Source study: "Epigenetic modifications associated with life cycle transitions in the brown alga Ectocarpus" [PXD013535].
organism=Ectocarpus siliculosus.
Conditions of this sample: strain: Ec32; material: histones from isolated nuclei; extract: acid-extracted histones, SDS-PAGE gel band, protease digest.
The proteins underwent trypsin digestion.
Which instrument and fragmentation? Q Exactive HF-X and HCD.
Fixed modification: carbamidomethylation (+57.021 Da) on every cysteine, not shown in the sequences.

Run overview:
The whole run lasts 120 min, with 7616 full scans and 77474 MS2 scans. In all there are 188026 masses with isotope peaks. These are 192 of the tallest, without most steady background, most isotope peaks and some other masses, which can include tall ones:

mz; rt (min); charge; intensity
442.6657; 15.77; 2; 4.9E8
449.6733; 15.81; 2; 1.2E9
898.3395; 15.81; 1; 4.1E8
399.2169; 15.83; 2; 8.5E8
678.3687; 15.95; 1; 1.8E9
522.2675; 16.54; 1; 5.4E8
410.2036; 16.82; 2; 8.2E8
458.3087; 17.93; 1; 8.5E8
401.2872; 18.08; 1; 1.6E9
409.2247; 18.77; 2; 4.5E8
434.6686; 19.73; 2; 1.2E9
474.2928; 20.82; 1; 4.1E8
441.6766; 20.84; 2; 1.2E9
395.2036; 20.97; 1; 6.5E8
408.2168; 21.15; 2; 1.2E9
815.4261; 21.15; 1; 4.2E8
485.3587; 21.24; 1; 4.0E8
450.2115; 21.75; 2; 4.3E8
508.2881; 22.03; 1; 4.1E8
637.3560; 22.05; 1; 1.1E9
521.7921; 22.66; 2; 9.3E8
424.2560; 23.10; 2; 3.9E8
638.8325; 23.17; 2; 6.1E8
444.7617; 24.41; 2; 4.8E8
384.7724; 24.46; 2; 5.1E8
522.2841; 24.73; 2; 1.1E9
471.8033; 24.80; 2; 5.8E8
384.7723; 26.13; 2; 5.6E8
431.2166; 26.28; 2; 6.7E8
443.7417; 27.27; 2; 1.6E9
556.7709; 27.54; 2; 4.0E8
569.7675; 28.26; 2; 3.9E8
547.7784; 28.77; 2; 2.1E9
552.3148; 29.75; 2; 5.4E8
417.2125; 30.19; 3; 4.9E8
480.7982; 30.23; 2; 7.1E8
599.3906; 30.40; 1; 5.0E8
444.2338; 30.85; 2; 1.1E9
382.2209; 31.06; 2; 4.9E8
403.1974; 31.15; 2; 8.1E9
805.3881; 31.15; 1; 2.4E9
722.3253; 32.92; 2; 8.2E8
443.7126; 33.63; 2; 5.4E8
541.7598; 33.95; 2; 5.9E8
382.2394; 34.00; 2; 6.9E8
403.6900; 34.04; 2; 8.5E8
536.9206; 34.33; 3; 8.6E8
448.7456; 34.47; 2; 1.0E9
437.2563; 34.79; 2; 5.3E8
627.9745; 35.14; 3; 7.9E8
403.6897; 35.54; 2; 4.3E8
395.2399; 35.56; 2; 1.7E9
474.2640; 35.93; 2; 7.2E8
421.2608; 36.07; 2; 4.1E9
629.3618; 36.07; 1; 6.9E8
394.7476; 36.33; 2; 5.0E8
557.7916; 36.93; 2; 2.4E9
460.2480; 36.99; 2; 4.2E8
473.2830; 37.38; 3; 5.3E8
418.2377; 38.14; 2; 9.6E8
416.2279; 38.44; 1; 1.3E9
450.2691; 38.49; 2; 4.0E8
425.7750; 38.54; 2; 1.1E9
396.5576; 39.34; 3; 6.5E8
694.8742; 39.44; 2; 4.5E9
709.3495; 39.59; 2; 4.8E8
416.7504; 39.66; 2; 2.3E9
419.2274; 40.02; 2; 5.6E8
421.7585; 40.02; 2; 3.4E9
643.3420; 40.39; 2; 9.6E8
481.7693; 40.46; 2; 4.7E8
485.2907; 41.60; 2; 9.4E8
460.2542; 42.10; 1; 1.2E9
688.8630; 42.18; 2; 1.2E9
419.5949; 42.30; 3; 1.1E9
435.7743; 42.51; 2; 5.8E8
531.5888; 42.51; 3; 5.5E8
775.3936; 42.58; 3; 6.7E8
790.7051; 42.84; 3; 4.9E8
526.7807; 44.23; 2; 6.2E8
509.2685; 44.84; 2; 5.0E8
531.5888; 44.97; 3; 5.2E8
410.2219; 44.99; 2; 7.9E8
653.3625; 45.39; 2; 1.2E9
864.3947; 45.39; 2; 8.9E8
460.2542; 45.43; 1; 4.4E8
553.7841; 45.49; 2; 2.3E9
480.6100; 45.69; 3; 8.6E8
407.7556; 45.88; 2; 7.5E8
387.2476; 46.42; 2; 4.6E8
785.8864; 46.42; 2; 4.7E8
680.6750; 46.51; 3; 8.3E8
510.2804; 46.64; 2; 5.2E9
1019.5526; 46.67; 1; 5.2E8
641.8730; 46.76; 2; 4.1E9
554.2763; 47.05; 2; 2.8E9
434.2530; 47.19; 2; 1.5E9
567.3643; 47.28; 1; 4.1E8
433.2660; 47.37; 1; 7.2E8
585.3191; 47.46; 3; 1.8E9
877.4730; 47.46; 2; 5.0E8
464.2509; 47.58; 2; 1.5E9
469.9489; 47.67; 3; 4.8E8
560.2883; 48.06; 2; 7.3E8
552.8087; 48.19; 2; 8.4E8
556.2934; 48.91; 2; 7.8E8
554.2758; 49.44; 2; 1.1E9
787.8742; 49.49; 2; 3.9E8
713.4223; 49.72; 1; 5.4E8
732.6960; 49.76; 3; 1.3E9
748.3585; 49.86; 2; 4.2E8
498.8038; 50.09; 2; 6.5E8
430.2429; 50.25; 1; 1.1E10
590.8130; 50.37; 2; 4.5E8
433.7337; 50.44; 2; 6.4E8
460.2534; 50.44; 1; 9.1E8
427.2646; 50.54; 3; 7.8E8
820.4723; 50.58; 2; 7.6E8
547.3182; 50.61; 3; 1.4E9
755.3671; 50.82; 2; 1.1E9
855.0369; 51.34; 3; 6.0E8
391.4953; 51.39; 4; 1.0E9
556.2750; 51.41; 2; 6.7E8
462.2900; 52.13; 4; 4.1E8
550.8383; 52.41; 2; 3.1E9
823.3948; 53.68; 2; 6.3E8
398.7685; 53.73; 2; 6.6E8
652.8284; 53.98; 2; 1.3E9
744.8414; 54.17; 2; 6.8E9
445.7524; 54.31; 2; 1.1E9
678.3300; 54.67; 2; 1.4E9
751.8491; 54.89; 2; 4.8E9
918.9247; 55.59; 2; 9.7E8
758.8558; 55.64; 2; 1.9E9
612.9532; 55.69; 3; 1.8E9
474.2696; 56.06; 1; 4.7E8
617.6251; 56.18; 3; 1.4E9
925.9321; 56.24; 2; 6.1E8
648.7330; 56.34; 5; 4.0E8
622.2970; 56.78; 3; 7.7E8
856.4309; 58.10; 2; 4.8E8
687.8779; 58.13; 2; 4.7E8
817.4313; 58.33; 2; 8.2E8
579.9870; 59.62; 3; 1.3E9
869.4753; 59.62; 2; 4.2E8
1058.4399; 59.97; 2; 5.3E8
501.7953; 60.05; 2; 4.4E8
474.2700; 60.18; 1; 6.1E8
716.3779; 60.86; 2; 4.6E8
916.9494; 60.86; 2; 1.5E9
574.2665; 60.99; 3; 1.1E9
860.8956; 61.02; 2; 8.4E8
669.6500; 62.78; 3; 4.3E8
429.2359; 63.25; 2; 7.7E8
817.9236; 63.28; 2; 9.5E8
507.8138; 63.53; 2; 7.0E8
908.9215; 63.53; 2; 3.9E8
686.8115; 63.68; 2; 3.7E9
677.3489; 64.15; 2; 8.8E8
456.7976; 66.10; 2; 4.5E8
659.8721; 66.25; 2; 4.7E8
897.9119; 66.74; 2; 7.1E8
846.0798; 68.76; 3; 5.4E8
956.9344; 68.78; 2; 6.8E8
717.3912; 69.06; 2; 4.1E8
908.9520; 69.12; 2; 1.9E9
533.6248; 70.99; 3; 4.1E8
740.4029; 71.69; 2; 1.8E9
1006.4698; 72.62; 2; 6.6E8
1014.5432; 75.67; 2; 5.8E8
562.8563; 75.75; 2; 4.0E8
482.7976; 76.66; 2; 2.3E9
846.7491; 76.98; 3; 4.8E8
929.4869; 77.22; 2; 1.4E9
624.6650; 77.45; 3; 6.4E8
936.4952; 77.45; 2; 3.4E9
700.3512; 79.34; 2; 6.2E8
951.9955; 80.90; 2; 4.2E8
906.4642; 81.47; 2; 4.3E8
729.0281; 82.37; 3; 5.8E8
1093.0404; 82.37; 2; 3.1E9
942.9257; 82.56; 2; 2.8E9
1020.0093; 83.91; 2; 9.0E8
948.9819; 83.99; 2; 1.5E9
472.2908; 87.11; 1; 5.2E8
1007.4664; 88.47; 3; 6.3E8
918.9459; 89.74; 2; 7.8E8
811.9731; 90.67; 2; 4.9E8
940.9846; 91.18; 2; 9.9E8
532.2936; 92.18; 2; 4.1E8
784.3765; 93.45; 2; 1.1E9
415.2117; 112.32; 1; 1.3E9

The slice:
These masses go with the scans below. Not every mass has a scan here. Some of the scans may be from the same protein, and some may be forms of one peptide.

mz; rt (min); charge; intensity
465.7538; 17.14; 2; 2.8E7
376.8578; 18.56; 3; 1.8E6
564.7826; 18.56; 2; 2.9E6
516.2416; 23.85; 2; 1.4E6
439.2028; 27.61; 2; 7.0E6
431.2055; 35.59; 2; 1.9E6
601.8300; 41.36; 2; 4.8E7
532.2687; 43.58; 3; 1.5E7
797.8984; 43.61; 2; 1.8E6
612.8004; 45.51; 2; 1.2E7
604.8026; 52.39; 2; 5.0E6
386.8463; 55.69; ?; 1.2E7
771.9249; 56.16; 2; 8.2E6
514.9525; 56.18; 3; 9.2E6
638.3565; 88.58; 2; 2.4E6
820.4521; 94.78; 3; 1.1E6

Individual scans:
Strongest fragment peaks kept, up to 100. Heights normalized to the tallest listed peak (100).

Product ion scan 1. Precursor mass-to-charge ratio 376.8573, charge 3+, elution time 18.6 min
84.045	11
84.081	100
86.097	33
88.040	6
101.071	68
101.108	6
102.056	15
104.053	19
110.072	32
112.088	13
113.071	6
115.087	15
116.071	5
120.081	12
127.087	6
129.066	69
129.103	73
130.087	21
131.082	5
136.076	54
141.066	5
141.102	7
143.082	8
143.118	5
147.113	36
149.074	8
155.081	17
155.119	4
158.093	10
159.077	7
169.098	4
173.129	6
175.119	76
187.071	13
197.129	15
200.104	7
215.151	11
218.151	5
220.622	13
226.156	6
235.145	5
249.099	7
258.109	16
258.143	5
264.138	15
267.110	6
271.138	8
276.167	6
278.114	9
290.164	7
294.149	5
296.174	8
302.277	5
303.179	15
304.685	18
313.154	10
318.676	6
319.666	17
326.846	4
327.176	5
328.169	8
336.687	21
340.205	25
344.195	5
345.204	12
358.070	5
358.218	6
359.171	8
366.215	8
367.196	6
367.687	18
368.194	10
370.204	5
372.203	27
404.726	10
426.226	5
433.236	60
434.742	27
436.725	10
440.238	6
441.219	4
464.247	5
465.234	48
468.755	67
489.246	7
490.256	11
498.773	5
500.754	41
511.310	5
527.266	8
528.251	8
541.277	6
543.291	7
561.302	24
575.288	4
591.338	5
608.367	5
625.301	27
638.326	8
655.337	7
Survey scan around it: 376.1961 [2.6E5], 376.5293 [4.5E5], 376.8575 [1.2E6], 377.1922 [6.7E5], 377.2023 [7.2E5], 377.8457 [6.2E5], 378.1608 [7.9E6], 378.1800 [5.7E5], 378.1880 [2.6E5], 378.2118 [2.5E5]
Ranking:
1. GAAGEAPPM(+15.99)RR | almost certain, 99%
From: ribose-phosphate diphosphokinase (Esi_0252_0005, D7FTL1)
Peak assignments:
- imm. E-H2O, 84.05
- a2, 101.07
- imm. E, 102.06
- imm. M, 104.05
- imm. R-NH3, 112.09
- b2, 129.07
- y1-NH3, 158.09
- y1, 175.12
- b3, 200.10
- int(AGE), 258.11
- y5-CH4SO++, 304.69
- y5-NH3++, 328.17
- y5++, 336.69
- y6-CH4SO++, 340.21
- y6++, 372.20
- y7-CH4SO++, 404.73
- y8-CH4SO++, 433.24
- y7++, 436.73
- y8++, 465.23
- y9-CH4SO++, 468.76
- y9++, 500.75
- y4-CH4SO, 511.31
- y10-H2O++, 527.27
- y5-CH4SO, 608.37
- y5-NH3, 655.34

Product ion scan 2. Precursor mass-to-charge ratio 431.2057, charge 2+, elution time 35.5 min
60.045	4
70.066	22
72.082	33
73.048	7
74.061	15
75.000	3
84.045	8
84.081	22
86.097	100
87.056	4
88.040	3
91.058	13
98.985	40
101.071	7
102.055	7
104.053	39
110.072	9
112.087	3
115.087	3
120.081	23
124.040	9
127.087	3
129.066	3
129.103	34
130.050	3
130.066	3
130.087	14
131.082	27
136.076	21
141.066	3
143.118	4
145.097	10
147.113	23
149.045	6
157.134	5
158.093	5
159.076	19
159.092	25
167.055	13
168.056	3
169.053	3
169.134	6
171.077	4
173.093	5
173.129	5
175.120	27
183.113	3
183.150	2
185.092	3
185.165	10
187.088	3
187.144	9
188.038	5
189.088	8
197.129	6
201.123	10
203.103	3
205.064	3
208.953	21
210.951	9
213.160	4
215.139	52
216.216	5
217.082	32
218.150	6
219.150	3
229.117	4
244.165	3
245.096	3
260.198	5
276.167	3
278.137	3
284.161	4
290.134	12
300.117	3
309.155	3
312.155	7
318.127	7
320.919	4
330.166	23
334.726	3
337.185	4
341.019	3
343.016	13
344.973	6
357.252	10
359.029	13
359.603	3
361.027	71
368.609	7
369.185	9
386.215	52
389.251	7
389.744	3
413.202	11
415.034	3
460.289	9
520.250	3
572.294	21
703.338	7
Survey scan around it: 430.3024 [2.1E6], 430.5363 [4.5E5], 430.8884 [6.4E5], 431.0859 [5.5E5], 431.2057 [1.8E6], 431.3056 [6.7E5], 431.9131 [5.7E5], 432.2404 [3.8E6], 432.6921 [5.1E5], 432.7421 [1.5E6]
Ranking:
1. SAMWPNR | highly likely, 90%
From: ribose-phosphate diphosphokinase (Esi_0252_0005, D7FTL1)
Peak assignments:
- a1, 60.05
- imm. P, 70.07
- imm. N, 87.06
- imm. M, 104.05
- imm. R-NH3, 112.09
- a2, 131.08
- b2-H2O, 141.07
- y1-NH3, 158.09
- b2, 159.08
- imm. W, 159.09
- y1, 175.12
- y4-NH3++, 278.14
- y3-NH3, 369.19
- y3, 386.22
- y4, 572.29
- y5, 703.34

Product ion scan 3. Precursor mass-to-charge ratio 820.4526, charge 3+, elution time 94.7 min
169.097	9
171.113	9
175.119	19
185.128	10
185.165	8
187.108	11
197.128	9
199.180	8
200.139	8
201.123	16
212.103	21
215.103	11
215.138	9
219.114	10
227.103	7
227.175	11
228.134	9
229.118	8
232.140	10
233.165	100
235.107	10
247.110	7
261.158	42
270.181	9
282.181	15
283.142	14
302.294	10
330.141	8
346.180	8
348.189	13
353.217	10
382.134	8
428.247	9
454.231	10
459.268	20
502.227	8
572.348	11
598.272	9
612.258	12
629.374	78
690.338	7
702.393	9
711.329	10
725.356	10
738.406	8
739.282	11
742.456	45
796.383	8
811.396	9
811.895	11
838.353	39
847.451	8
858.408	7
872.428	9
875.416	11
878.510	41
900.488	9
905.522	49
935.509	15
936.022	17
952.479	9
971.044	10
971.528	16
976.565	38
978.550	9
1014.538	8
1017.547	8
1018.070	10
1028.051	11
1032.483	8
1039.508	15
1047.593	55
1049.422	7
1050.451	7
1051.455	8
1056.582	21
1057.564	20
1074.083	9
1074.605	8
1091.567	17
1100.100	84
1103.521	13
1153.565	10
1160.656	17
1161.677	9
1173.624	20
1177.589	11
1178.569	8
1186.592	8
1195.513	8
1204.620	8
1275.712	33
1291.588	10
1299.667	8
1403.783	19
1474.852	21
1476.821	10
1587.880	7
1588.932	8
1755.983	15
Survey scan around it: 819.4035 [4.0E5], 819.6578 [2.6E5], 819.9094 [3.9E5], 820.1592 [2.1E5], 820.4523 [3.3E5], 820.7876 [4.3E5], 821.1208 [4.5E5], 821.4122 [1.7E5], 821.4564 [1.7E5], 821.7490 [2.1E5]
Ranking:
1. IFSGNANPALAKDIAAYLGINLGR | almost certain, 99%
From: ribose-phosphate diphosphokinase (Esi_0252_0005, D7FTL1)
Peak assignments:
- int(PA), 169.10
- int(LG), 171.11
- y1, 175.12
- int(AL), 185.13
- int(AK), 200.14
- int(DI-CO), 201.12
- int(NP), 212.10
- int(IN), 228.13
- int(DI), 229.12
- y2, 232.14
- a2, 233.17
- int(FS), 235.11
- b2, 261.16
- int(PAL), 282.18
- int(ANP), 283.14
- int(SGNA), 330.14
- b3, 348.19
- int(PALA), 353.22
- int(LAKD), 428.25
- y4, 459.27
- b5-NH3, 502.23
- y5, 572.35
- y6, 629.37
- y13++, 702.39
- y7, 742.46
- b9, 872.43
- y17++, 878.51
- y8, 905.52
- b19-H2O++, 935.51
- y19++, 971.04
- y9, 976.57
- y20++, 1028.05
- b11-NH3, 1039.51
- y10, 1047.59
- y21++, 1056.58
- y22-NH3++, 1091.57
- y22++, 1100.10
- y11, 1160.66
- y23++, 1173.62
- y12, 1275.71
- b13, 1299.67
- y13, 1403.78
- y14, 1474.85
- y17, 1755.98

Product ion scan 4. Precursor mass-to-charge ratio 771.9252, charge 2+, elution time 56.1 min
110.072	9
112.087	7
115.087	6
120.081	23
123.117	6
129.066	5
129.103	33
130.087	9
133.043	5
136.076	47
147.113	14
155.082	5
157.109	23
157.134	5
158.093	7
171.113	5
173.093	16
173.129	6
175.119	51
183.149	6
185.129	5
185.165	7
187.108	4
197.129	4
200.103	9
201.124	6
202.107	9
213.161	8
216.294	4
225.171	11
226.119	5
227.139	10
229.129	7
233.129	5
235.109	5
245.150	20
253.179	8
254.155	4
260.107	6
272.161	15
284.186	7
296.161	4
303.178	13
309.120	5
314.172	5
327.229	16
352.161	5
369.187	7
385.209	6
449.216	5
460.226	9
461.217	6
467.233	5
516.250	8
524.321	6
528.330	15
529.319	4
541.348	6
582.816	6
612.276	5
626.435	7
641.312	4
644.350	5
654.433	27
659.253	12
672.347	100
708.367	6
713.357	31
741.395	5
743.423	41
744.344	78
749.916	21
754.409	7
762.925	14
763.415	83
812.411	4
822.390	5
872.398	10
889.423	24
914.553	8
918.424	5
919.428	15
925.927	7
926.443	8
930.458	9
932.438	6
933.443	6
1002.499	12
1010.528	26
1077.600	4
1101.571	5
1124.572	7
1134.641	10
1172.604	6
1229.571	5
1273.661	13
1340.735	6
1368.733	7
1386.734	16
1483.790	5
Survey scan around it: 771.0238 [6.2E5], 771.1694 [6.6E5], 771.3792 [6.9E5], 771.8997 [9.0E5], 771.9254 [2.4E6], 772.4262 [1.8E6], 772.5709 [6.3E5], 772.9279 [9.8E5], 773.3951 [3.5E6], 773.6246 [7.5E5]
Ranking:
1. RITAVIPYYGYAR | almost certain, 99%
From: ribose-phosphate diphosphokinase (Esi_0252_0005, D7FTL1)
Peak assignments:
- imm. R-NH3, 112.09
- imm. Y, 136.08
- y1-H2O, 157.11
- y1-NH3, 158.09
- y1, 175.12
- y2-NH3, 229.13
- int(TAV), 272.16
- y4-NH3, 449.22
- b5-NH3, 524.32
- b5, 541.35
- y5-NH3, 612.28
- a6, 626.44
- b6, 654.43
- p-H2O++, 762.93
- p-NH3++, 763.42
- y7-NH3, 872.40
- y7, 889.42
- b8, 914.55
- y8, 1002.50
- b9, 1077.60
- y9, 1101.57
- b10, 1134.64
- y10, 1172.60
- y11, 1273.66
- a12, 1340.74
- b12, 1368.73
- y12, 1386.73

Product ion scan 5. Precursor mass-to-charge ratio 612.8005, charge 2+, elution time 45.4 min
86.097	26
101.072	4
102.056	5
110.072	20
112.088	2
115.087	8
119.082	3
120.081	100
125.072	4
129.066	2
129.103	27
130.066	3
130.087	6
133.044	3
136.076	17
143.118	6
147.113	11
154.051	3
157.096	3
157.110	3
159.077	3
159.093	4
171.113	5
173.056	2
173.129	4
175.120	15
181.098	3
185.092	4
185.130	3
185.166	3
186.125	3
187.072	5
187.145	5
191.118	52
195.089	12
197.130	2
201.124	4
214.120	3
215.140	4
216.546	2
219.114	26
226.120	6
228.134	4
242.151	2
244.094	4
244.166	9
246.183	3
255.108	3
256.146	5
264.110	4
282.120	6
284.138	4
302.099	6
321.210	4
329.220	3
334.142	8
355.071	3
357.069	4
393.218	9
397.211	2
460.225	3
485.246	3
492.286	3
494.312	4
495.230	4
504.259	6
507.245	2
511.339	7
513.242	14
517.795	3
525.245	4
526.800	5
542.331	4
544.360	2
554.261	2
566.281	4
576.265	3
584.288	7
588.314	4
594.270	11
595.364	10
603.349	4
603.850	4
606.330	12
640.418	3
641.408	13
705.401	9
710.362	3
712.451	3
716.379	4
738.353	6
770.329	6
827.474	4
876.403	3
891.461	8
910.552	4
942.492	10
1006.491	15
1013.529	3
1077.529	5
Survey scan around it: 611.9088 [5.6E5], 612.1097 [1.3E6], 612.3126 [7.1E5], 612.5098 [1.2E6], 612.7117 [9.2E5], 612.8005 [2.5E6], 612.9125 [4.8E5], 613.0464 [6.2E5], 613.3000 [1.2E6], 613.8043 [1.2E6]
Ranking:
1. FADGEVNVM(+15.99)VK | almost certain, 99%
From: ribose-phosphate diphosphokinase (Esi_0252_0005, D7FTL1)
Peak assignments:
- imm. E, 102.06
- imm. F, 120.08
- y1-H2O, 129.10
- y1-NH3, 130.09
- y1, 147.11
- a2, 191.12
- b2, 219.11
- int(ADG), 244.09
- y2, 246.18
- int(DGE), 302.10
- y3-CH4SO, 329.22
- b3, 334.14
- y3, 393.22
- int(VNVM(+15.99)), 460.23
- y4, 492.29
- y9-NH3++, 495.23
- y5-CH4SO, 542.33
- y5, 606.33
- y6, 705.40
- y8, 891.46
- y9-CH4SO, 942.49
- y9, 1006.49
- y10-CH4SO, 1013.53
- y10, 1077.53

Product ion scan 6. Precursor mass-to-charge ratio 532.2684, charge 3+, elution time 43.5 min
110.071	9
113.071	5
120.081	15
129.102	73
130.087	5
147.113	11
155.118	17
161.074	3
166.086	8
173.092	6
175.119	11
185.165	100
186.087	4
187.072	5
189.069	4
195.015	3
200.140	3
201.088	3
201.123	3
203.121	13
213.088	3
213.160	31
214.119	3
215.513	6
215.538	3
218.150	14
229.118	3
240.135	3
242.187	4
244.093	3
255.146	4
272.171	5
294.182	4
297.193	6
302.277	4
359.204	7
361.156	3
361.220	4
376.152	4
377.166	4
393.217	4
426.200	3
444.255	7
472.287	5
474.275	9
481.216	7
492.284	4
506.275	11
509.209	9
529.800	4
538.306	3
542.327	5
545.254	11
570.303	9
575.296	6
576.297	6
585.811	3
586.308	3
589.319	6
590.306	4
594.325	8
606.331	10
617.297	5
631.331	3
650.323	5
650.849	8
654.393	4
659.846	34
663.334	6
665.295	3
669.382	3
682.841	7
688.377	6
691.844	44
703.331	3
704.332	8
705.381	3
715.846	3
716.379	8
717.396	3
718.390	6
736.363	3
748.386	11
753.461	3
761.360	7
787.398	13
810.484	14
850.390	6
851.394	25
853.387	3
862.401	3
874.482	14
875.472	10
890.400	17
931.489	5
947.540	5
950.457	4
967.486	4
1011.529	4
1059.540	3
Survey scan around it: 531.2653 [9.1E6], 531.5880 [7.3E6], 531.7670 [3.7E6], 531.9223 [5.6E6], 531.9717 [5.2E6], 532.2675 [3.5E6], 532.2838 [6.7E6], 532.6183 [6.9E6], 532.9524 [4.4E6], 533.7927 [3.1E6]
Compared with scan 5, this peptide measures about 370.20 Da heavier. Shared peaks include that scan's y1, y3, y4 and y5. Moved by the same mass: that scan's b2 to 589.32 (b5 here), b3 to 704.33 (b6 here).
Ranking:
1. VDRFADGEVNVM(+15.99)VK | highly likely, 90%
From: ribose-phosphate diphosphokinase (Esi_0252_0005, D7FTL1)
Peak assignments:
- imm. F, 120.08
- y1-H2O, 129.10
- y1-NH3, 130.09
- y1, 147.11
- y3, 393.22
- y4-H2O, 474.28
- y4, 492.28
- y5-CH4SO, 542.33
- b5, 589.32
- y5, 606.33
- y6-NH3, 688.38
- b6, 704.33
- b13-H2O++, 715.85
- b7, 761.36
- a8, 862.40
- b8, 890.40
Another precursor seems to contribute: VLGGEGAHGVM(+15.99)VLSPR/3 at m/z 532.28, with y1 175.12, b2 213.16, y2 272.17, y3 359.20, y4 472.29, y6 718.39, y8 874.48

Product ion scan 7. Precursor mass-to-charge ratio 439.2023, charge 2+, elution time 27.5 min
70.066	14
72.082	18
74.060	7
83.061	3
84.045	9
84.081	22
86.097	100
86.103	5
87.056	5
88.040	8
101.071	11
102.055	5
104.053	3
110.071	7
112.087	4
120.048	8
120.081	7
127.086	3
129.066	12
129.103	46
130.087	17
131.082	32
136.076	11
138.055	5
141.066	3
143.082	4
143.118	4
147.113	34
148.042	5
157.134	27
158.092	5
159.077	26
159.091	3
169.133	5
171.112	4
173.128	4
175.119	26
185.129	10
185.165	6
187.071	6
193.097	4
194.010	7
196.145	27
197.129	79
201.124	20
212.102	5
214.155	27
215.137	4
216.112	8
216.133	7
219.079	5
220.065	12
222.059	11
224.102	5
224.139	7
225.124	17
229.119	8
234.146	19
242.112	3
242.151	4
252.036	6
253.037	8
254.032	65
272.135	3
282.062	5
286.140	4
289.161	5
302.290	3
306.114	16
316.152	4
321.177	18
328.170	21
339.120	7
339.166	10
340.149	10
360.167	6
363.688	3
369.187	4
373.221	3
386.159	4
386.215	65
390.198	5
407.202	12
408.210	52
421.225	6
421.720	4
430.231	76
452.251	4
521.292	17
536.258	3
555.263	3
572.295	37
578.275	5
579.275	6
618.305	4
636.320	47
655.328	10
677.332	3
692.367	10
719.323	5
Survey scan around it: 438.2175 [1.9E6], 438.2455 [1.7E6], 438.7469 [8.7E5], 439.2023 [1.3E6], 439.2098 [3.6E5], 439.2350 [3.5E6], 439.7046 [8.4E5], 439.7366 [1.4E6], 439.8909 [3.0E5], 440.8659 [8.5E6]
Relative to scan 2, this peptide measures about 15.99 Da heavier. Shared peaks include that scan's b2, y1, y3 and y4. Shifted by that mass: scan 2's y5 to 719.32.
Ranking:
1. SAM(+15.99)WPNR | almost certain, 99%
From: ribose-phosphate diphosphokinase (Esi_0252_0005, D7FTL1)
Peak assignments:
- imm. P, 70.07
- imm. N, 87.06
- imm. M, 104.05
- imm. R-NH3, 112.09
- a2, 131.08
- b2-H2O, 141.07
- y1-NH3, 158.09
- b2, 159.08
- imm. W, 159.09
- y1, 175.12
- b3-CH4SO, 242.11
- y2-NH3, 272.14
- y2, 289.16
- b3, 306.11
- y5-CH4SO++, 328.17
- y5++, 360.17
- y3-NH3, 369.19
- y3, 386.22
- p-CH4SO++, 407.20
- y4-NH3, 555.26
- y4, 572.30
- y5-CH4SO, 655.33
- y5, 719.32

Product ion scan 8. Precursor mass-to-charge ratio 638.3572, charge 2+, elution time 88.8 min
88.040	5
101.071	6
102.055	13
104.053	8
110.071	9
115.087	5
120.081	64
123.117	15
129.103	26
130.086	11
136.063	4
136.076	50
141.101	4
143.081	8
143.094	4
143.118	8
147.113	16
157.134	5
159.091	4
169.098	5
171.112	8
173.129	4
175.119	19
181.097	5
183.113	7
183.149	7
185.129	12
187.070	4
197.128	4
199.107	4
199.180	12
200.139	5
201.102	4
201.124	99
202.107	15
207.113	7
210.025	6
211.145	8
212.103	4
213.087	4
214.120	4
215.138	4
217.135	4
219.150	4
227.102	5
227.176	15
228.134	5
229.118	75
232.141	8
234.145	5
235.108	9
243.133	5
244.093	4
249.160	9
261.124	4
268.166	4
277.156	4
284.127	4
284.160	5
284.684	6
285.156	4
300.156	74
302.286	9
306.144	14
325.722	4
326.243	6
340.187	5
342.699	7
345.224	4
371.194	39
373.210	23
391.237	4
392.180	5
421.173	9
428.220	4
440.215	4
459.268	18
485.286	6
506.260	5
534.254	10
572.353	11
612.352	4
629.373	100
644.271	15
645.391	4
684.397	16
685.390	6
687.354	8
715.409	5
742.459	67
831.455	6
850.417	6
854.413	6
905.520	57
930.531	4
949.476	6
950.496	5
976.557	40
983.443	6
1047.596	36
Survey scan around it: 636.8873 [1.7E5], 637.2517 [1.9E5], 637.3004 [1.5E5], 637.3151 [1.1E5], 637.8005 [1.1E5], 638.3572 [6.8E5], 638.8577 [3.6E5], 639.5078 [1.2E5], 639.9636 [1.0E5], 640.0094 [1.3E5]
Relative to scan 3, this peptide measures about 1183.64 Da lighter. Recurring here: that scan's y2, y4, y5, y6, y7, y8, y9 and y10.
Ranking:
1. DIAAYLGINLGR | almost certain, 99%
From: ribose-phosphate diphosphokinase (Esi_0252_0005, D7FTL1)
Peak assignments:
- a1, 88.04
- int(AA-CO), 115.09
- imm. Y, 136.08
- int(AA), 143.08
- int(LG-CO), 143.12
- int(IA-CO), 157.13
- int(LG), 171.11
- y1, 175.12
- int(IA), 185.13
- int(IN-CO), 200.14
- a2, 201.12
- int(AY-CO), 207.11
- int(IN), 228.13
- b2, 229.12
- y2, 232.14
- int(AY), 235.11
- int(YL-CO), 249.16
- int(YL), 277.16
- int(GIN), 285.16
- b3, 300.16
- int(AAY), 306.14
- y3, 345.22
- b4, 371.19
- y4, 459.27
- a5, 506.26
- b5, 534.25
- y5, 572.35
- y6-NH3, 612.35
- y6, 629.37
- y7, 742.46
- y8, 905.52
- y9, 976.56
- y10, 1047.60

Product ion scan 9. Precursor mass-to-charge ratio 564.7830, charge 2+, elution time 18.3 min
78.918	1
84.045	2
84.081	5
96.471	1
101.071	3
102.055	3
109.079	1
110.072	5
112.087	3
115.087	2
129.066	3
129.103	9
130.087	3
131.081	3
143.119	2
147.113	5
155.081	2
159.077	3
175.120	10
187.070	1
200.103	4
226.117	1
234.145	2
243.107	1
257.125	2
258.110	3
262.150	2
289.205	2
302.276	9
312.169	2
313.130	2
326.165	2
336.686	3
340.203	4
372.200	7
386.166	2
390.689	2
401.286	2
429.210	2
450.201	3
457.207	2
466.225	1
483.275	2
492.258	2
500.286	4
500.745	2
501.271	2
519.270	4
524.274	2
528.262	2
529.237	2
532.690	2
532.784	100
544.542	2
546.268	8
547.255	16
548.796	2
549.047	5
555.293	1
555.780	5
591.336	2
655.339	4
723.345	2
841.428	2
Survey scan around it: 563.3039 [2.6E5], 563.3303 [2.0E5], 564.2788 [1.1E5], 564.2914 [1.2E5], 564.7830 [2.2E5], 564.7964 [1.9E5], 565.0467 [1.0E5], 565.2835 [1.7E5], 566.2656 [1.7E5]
Same neutral mass as scan 1, at another charge and at about the same time. The peaks in common include that scan's b2, b3, y1, y5++, y6++ and y9++.
Ranking:
1. GAAGEAPPM(+15.99)RR | almost certain, 98%
From: ribose-phosphate diphosphokinase (Esi_0252_0005, D7FTL1)
Peak assignments:
- imm. E-H2O, 84.05
- a2, 101.07
- imm. E, 102.06
- imm. R-NH3, 112.09
- b2, 129.07
- y1, 175.12
- b3, 200.10
- b4, 257.13
- y5++, 336.69
- y6-CH4SO++, 340.20
- y6++, 372.20
- b5, 386.17
- a6, 429.21
- b6, 457.21
- y9++, 500.75
- p-CH4SO++, 532.78
- p-H2O++, 555.78
- y5-NH3, 655.34

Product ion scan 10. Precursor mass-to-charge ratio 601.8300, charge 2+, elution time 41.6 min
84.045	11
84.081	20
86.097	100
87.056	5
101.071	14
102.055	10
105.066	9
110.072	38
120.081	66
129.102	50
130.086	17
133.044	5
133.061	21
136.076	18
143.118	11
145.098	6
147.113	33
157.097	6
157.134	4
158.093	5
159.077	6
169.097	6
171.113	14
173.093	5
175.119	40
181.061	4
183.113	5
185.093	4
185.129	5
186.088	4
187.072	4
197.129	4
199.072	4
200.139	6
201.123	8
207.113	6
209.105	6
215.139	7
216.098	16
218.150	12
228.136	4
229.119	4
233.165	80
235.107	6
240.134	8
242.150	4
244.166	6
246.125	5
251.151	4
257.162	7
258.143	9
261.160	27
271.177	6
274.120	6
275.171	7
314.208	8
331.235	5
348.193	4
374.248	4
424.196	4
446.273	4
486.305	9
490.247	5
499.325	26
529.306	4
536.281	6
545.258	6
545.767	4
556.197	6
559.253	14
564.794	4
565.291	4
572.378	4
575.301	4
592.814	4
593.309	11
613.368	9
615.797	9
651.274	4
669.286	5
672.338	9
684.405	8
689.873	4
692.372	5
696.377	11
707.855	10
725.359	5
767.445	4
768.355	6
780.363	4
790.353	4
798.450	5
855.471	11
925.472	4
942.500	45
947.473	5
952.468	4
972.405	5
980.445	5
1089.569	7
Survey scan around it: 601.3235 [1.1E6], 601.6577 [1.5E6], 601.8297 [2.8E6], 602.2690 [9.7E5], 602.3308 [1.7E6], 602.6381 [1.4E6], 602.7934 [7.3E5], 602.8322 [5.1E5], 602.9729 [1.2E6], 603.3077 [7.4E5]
Ranking:
1. IFSGNANPALAK | almost certain, 99%
From: ribose-phosphate diphosphokinase (Esi_0252_0005, D7FTL1)
Peak assignments:
- imm. K-NH3, 84.08
- imm. L/I, 86.10
- imm. N, 87.06
- imm. F, 120.08
- y1-H2O, 129.10
- y1-NH3, 130.09
- y1, 147.11
- int(AL-CO), 157.13
- int(NA-CO), 158.09
- int(PA), 169.10
- int(AL), 185.13
- int(NA), 186.09
- y2-H2O, 200.14
- y2-NH3, 201.12
- int(FS-CO), 207.11
- y2, 218.15
- a2, 233.17
- int(FS), 235.11
- b2, 261.16
- y3-NH3, 314.21
- y3, 331.24
- b3, 348.19
- y5, 499.33
- y11-H2O++, 536.28
- y6, 613.37
- y7, 684.41
- y8, 798.45
- y9, 855.47
- y10-NH3, 925.47
- y10, 942.50
- y11, 1089.57

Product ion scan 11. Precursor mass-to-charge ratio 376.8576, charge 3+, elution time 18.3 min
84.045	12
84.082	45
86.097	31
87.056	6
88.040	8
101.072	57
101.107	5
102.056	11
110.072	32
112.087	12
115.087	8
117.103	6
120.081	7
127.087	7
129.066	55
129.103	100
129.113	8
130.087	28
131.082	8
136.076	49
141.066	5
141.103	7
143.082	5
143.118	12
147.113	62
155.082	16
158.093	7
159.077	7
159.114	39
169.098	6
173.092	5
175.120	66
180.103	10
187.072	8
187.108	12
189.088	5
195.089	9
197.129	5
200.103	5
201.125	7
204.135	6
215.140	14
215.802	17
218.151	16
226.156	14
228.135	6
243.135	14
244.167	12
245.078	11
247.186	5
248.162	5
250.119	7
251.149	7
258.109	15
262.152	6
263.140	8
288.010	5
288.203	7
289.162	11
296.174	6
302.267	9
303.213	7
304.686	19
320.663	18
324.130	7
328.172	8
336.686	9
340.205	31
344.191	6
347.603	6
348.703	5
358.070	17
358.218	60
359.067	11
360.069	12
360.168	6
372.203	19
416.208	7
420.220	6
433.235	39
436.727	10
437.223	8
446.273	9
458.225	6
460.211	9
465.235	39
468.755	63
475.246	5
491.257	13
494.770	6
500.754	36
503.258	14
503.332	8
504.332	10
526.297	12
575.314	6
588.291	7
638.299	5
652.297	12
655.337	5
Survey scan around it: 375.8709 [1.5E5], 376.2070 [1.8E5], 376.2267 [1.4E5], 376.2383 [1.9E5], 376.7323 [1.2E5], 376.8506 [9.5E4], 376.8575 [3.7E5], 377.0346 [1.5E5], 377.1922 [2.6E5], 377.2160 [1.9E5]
Same neutral mass as scan 9, at another charge and at about the same time. The peaks in common include that scan's b2, b3, y1, y5++, y6++ and y9++.
Ranking:
1. GAAGEAPPM(+15.99)RR | almost certain, 99%
From: ribose-phosphate diphosphokinase (Esi_0252_0005, D7FTL1)
Peak assignments:
- imm. E-H2O, 84.05
- a2, 101.07
- imm. E, 102.06
- imm. R-NH3, 112.09
- b2, 129.07
- imm. R, 129.11
- y1-NH3, 158.09
- y1, 175.12
- b3, 200.10
- int(AGE), 258.11
- y5-CH4SO++, 304.69
- y5-NH3++, 328.17
- y5++, 336.69
- y6-CH4SO++, 340.21
- y6++, 372.20
- y8-CH4SO++, 433.24
- y7++, 436.73
- y8++, 465.24
- y9-CH4SO++, 468.76
- y9++, 500.75
- y4, 575.31
- y5-NH3, 655.34

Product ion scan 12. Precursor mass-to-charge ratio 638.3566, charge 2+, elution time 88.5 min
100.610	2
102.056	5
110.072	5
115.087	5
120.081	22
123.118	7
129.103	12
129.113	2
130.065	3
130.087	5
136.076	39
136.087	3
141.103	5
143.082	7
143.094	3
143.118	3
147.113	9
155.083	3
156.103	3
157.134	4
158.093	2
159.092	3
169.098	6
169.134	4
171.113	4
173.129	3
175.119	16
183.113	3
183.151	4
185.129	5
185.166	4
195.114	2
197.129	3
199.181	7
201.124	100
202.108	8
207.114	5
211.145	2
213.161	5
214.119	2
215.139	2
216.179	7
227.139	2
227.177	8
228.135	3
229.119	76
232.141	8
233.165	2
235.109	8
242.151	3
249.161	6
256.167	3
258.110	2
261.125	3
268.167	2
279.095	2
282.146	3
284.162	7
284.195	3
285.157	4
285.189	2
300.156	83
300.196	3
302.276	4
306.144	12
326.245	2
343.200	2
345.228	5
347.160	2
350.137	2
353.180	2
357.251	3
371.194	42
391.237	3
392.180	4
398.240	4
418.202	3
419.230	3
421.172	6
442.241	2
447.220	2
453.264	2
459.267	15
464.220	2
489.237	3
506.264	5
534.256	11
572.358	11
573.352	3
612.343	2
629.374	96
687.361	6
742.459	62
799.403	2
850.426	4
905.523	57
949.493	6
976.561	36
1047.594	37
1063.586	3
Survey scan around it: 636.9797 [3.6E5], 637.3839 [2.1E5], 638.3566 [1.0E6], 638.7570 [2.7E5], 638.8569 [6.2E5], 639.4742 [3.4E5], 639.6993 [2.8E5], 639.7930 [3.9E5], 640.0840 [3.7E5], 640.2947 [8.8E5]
The same precursor as scan 8 and at about the same time. Shared peaks include scan 8's y3, y4, y5, y6, y7, y8, y9 and y10.
Ranking:
1. DIAAYLGINLGR | almost certain, 99%
From: ribose-phosphate diphosphokinase (Esi_0252_0005, D7FTL1)
Peak assignments:
- int(AA-CO), 115.09
- imm. R, 129.11
- imm. Y, 136.08
- int(AA), 143.08
- int(LG-CO), 143.12
- int(IA-CO), 157.13
- y1-NH3, 158.09
- int(LG), 171.11
- y1, 175.12
- int(IA), 185.13
- a2, 201.12
- int(AY-CO), 207.11
- int(IN), 228.14
- b2, 229.12
- y2, 232.14
- int(AY), 235.11
- int(IAA), 256.17
- b3-H2O, 282.15
- int(LGI), 284.20
- int(GIN), 285.16
- b3, 300.16
- int(AAY), 306.14
- a4, 343.20
- y3, 345.23
- b4-H2O, 353.18
- b4, 371.19
- int(LGIN), 398.24
- int(IAAY), 419.23
- y4-NH3, 442.24
- y8++, 453.26
- y4, 459.27
- a5, 506.26
- b5, 534.26
- y5, 572.36
- y6-NH3, 612.34
- y6, 629.37
- y7, 742.46
- y8, 905.52
- y9, 976.56
- y10, 1047.59

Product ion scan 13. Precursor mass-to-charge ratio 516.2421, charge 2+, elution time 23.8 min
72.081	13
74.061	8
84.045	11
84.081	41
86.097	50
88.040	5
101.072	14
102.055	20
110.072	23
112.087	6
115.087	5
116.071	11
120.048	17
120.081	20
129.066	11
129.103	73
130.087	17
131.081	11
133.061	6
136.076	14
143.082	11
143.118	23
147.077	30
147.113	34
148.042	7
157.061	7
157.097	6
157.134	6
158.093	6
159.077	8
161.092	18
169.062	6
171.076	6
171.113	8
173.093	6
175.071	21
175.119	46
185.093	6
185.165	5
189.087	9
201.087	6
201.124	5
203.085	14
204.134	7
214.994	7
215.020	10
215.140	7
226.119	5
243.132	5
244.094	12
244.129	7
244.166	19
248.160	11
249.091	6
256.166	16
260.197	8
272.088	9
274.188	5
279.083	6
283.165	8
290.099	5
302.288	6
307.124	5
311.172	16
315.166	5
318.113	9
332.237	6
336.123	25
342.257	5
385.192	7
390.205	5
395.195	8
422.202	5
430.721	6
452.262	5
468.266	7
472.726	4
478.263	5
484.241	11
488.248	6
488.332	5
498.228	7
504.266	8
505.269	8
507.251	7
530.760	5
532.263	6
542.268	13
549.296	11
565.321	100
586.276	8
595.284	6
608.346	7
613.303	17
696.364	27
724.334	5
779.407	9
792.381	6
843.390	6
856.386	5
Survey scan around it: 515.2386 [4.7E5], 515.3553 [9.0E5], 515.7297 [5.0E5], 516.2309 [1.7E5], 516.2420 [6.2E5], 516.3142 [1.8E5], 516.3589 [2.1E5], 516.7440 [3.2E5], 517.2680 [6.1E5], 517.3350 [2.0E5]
Ranking:
1. STM(+15.99)MPGVHR | almost certain, 99%
From: ribose-phosphate diphosphokinase (Esi_0252_0005, D7FTL1)
Peak assignments:
- imm. V, 72.08
- imm. T, 74.06
- imm. H, 110.07
- imm. R-NH3, 112.09
- y1-NH3, 158.09
- a2, 161.09
- b2-H2O, 171.08
- y1, 175.12
- b2, 189.09
- y5++, 283.17
- b3-H2O, 318.11
- b3, 336.12
- int(MPGV), 385.19
- y7-CH4SO++, 390.21
- y7++, 422.20
- y4, 468.27
- y8++, 472.73
- p-CH4SO++, 484.24
- y5, 565.32
- y6, 696.36
- y7, 843.39
Another precursor seems to contribute: SSDQAFM(+15.99)TK/2 at m/z 515.73, with y1 147.11, b2 175.07, y2 248.16, b3 290.10, y3 395.20, y4 542.27, y5 613.30, y7 856.39

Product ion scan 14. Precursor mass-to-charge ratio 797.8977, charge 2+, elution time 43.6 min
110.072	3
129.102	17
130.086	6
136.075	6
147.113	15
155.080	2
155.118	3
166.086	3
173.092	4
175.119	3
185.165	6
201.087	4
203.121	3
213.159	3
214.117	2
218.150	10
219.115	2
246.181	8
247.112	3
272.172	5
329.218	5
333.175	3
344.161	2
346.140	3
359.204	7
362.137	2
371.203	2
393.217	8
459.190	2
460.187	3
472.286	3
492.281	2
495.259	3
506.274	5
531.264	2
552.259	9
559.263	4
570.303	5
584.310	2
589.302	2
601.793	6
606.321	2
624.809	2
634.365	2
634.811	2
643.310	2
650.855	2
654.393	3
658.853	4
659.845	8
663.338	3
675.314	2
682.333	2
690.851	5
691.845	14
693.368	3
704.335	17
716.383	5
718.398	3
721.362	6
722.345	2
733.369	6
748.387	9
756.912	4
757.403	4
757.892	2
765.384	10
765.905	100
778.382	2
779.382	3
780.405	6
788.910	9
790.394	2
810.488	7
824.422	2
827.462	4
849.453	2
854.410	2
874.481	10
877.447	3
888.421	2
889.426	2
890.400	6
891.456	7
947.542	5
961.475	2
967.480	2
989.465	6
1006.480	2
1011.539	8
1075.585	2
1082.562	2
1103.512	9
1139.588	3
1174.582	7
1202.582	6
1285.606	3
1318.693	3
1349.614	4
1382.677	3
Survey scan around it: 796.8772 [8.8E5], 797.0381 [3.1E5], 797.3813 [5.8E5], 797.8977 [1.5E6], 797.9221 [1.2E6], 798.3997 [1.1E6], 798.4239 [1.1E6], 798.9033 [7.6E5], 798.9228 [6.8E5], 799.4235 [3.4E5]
Same neutral mass as scan 6, in a different charge state and at about the same time. Recurring here: scan 6's b6, b8, y1, y3 and y4.
Ranking:
1. VDRFADGEVNVM(+15.99)VK | almost certain, 99%
From: ribose-phosphate diphosphokinase (Esi_0252_0005, D7FTL1)
Peak assignments:
- y1-H2O, 129.10
- y1-NH3, 130.09
- y1, 147.11
- y2, 246.18
- y3-CH4SO, 329.22
- b3, 371.20
- y3, 393.22
- y4, 492.28
- b10++, 552.26
- b5, 589.30
- b11++, 601.79
- y12-CH4SO++, 658.85
- b12++, 675.31
- y12-NH3++, 682.33
- y12++, 690.85
- b6, 704.34
- y8-CH4SO, 827.46
- b8, 890.40
- y8, 891.46
- a9, 961.48
- b9, 989.47
- y9, 1006.48
- b10, 1103.51
- a11, 1174.58
- b11, 1202.58
- b12, 1349.61

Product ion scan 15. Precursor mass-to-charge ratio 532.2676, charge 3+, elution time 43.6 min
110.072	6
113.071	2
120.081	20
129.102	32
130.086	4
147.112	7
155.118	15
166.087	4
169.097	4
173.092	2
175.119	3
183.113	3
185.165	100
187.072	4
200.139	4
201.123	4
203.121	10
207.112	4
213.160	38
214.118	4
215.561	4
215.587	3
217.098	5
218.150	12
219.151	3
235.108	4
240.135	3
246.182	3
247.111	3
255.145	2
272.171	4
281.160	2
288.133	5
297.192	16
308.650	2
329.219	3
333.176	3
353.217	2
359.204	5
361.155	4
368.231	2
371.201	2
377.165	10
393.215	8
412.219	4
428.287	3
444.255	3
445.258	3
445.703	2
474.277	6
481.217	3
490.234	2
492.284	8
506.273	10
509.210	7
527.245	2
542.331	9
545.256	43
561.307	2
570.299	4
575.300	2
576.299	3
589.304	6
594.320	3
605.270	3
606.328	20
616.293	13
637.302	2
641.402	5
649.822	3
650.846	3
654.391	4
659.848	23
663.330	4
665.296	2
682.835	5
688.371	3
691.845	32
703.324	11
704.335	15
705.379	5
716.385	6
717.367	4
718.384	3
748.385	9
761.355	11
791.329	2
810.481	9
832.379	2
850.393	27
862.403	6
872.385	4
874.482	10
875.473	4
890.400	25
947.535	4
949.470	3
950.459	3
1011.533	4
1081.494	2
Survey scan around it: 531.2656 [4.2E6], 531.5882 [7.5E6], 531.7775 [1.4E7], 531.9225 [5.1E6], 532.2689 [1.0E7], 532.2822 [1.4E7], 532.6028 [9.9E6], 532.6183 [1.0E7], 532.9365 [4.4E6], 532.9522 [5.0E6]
The same neutral mass as scan 14, in a different charge state and at about the same time. Recurring here: scan 14's b3, b5, b6, b8, y1, y2, y3 and y4.
Ranking:
1. VDRFADGEVNVM(+15.99)VK | almost certain, 99%
From: ribose-phosphate diphosphokinase (Esi_0252_0005, D7FTL1)
Peak assignments:
- imm. F, 120.08
- y1-H2O, 129.10
- y1-NH3, 130.09
- y1, 147.11
- y2, 246.18
- y3-CH4SO, 329.22
- b3, 371.20
- y3, 393.22
- y4-CH4SO, 428.29
- b8++, 445.70
- y4, 492.28
- y5-CH4SO, 542.33
- b5, 589.30
- y5, 606.33
- y6-NH3, 688.37
- b6, 704.34
- b7, 761.36
- a8, 862.40
- b8-H2O, 872.39
- b8, 890.40

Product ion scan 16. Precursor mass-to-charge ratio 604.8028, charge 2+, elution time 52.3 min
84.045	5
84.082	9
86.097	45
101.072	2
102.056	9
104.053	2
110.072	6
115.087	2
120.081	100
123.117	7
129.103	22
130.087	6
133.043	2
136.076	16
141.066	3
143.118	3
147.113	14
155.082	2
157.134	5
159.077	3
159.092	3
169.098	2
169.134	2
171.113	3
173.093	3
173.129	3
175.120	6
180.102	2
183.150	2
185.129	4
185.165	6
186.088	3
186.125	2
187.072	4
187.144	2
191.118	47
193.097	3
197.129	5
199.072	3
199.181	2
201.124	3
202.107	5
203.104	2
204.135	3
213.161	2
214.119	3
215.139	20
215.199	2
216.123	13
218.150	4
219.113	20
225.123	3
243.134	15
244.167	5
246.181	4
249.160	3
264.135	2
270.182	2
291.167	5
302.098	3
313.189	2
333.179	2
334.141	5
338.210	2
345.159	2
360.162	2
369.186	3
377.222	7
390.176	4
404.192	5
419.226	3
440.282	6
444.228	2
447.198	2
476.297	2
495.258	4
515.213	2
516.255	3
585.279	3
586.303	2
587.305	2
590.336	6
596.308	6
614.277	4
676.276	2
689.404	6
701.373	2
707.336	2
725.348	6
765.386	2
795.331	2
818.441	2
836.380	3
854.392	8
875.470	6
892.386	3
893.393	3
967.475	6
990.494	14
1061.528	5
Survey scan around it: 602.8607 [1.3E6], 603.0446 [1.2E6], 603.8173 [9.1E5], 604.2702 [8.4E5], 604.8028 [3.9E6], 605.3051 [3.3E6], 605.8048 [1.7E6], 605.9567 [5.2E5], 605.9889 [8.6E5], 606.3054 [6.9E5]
Against scan 5, this peptide measures about 16.00 Da lighter. Shared peaks include scan 5's b2, b3, y1 and y2. Shifted by that mass: scan 5's y3 to 377.22, y4 to 476.30, y5 to 590.34, y6 to 689.40, y8 to 875.47.
Ranking:
1. FADGEVNVMVK | almost certain, 99%
From: ribose-phosphate diphosphokinase (Esi_0252_0005, D7FTL1)
Peak assignments:
- imm. E-H2O, 84.05
- imm. K-NH3, 84.08
- imm. E, 102.06
- imm. M, 104.05
- imm. F, 120.08
- y1-H2O, 129.10
- y1-NH3, 130.09
- y1, 147.11
- a2, 191.12
- b2, 219.11
- y2, 246.18
- int(DGE), 302.10
- int(VNV), 313.19
- b3, 334.14
- int(NVM), 345.16
- y3, 377.22
- int(VNVM), 444.23
- y4, 476.30
- y5, 590.34
- y6, 689.40
- y7, 818.44
- y8, 875.47
- y9, 990.49
- y10, 1061.53

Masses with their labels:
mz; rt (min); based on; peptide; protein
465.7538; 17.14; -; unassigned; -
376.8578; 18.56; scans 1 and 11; GAAGEAPPM(+15.99)RR; ribose-phosphate diphosphokinase (D7FTL1)
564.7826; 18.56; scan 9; GAAGEAPPM(+15.99)RR; ribose-phosphate diphosphokinase (D7FTL1)
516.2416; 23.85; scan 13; STM(+15.99)MPGVHR; ribose-phosphate diphosphokinase (D7FTL1)
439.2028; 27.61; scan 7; SAM(+15.99)WPNR; ribose-phosphate diphosphokinase (D7FTL1)
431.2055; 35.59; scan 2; SAMWPNR; ribose-phosphate diphosphokinase (D7FTL1)
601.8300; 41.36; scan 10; IFSGNANPALAK; ribose-phosphate diphosphokinase (D7FTL1)
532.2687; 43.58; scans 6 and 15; VDRFADGEVNVM(+15.99)VK; ribose-phosphate diphosphokinase (D7FTL1)
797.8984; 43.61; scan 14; VDRFADGEVNVM(+15.99)VK; ribose-phosphate diphosphokinase (D7FTL1)
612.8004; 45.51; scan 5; FADGEVNVM(+15.99)VK; ribose-phosphate diphosphokinase (D7FTL1)
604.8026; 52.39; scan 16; FADGEVNVMVK; ribose-phosphate diphosphokinase (D7FTL1)
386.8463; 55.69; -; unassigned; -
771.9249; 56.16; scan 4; RITAVIPYYGYAR; ribose-phosphate diphosphokinase (D7FTL1)
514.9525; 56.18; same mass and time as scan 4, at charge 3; RITAVIPYYGYAR; ribose-phosphate diphosphokinase (D7FTL1)
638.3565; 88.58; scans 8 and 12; DIAAYLGINLGR; ribose-phosphate diphosphokinase (D7FTL1)
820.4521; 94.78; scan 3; IFSGNANPALAKDIAAYLGINLGR; ribose-phosphate diphosphokinase (D7FTL1)

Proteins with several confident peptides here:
- Scans 1, 2, 3, 4, 5, 6, 7, 8, 9, 10, 11, 12, 13, 14, 15 and 16: 9 peptides of ribose-phosphate diphosphokinase (Esi_0252_0005, D7FTL1). These scans cover residues 103-113, 118-126, 131-137, 147-170, 173-186 and 225-237 of its 461 residues.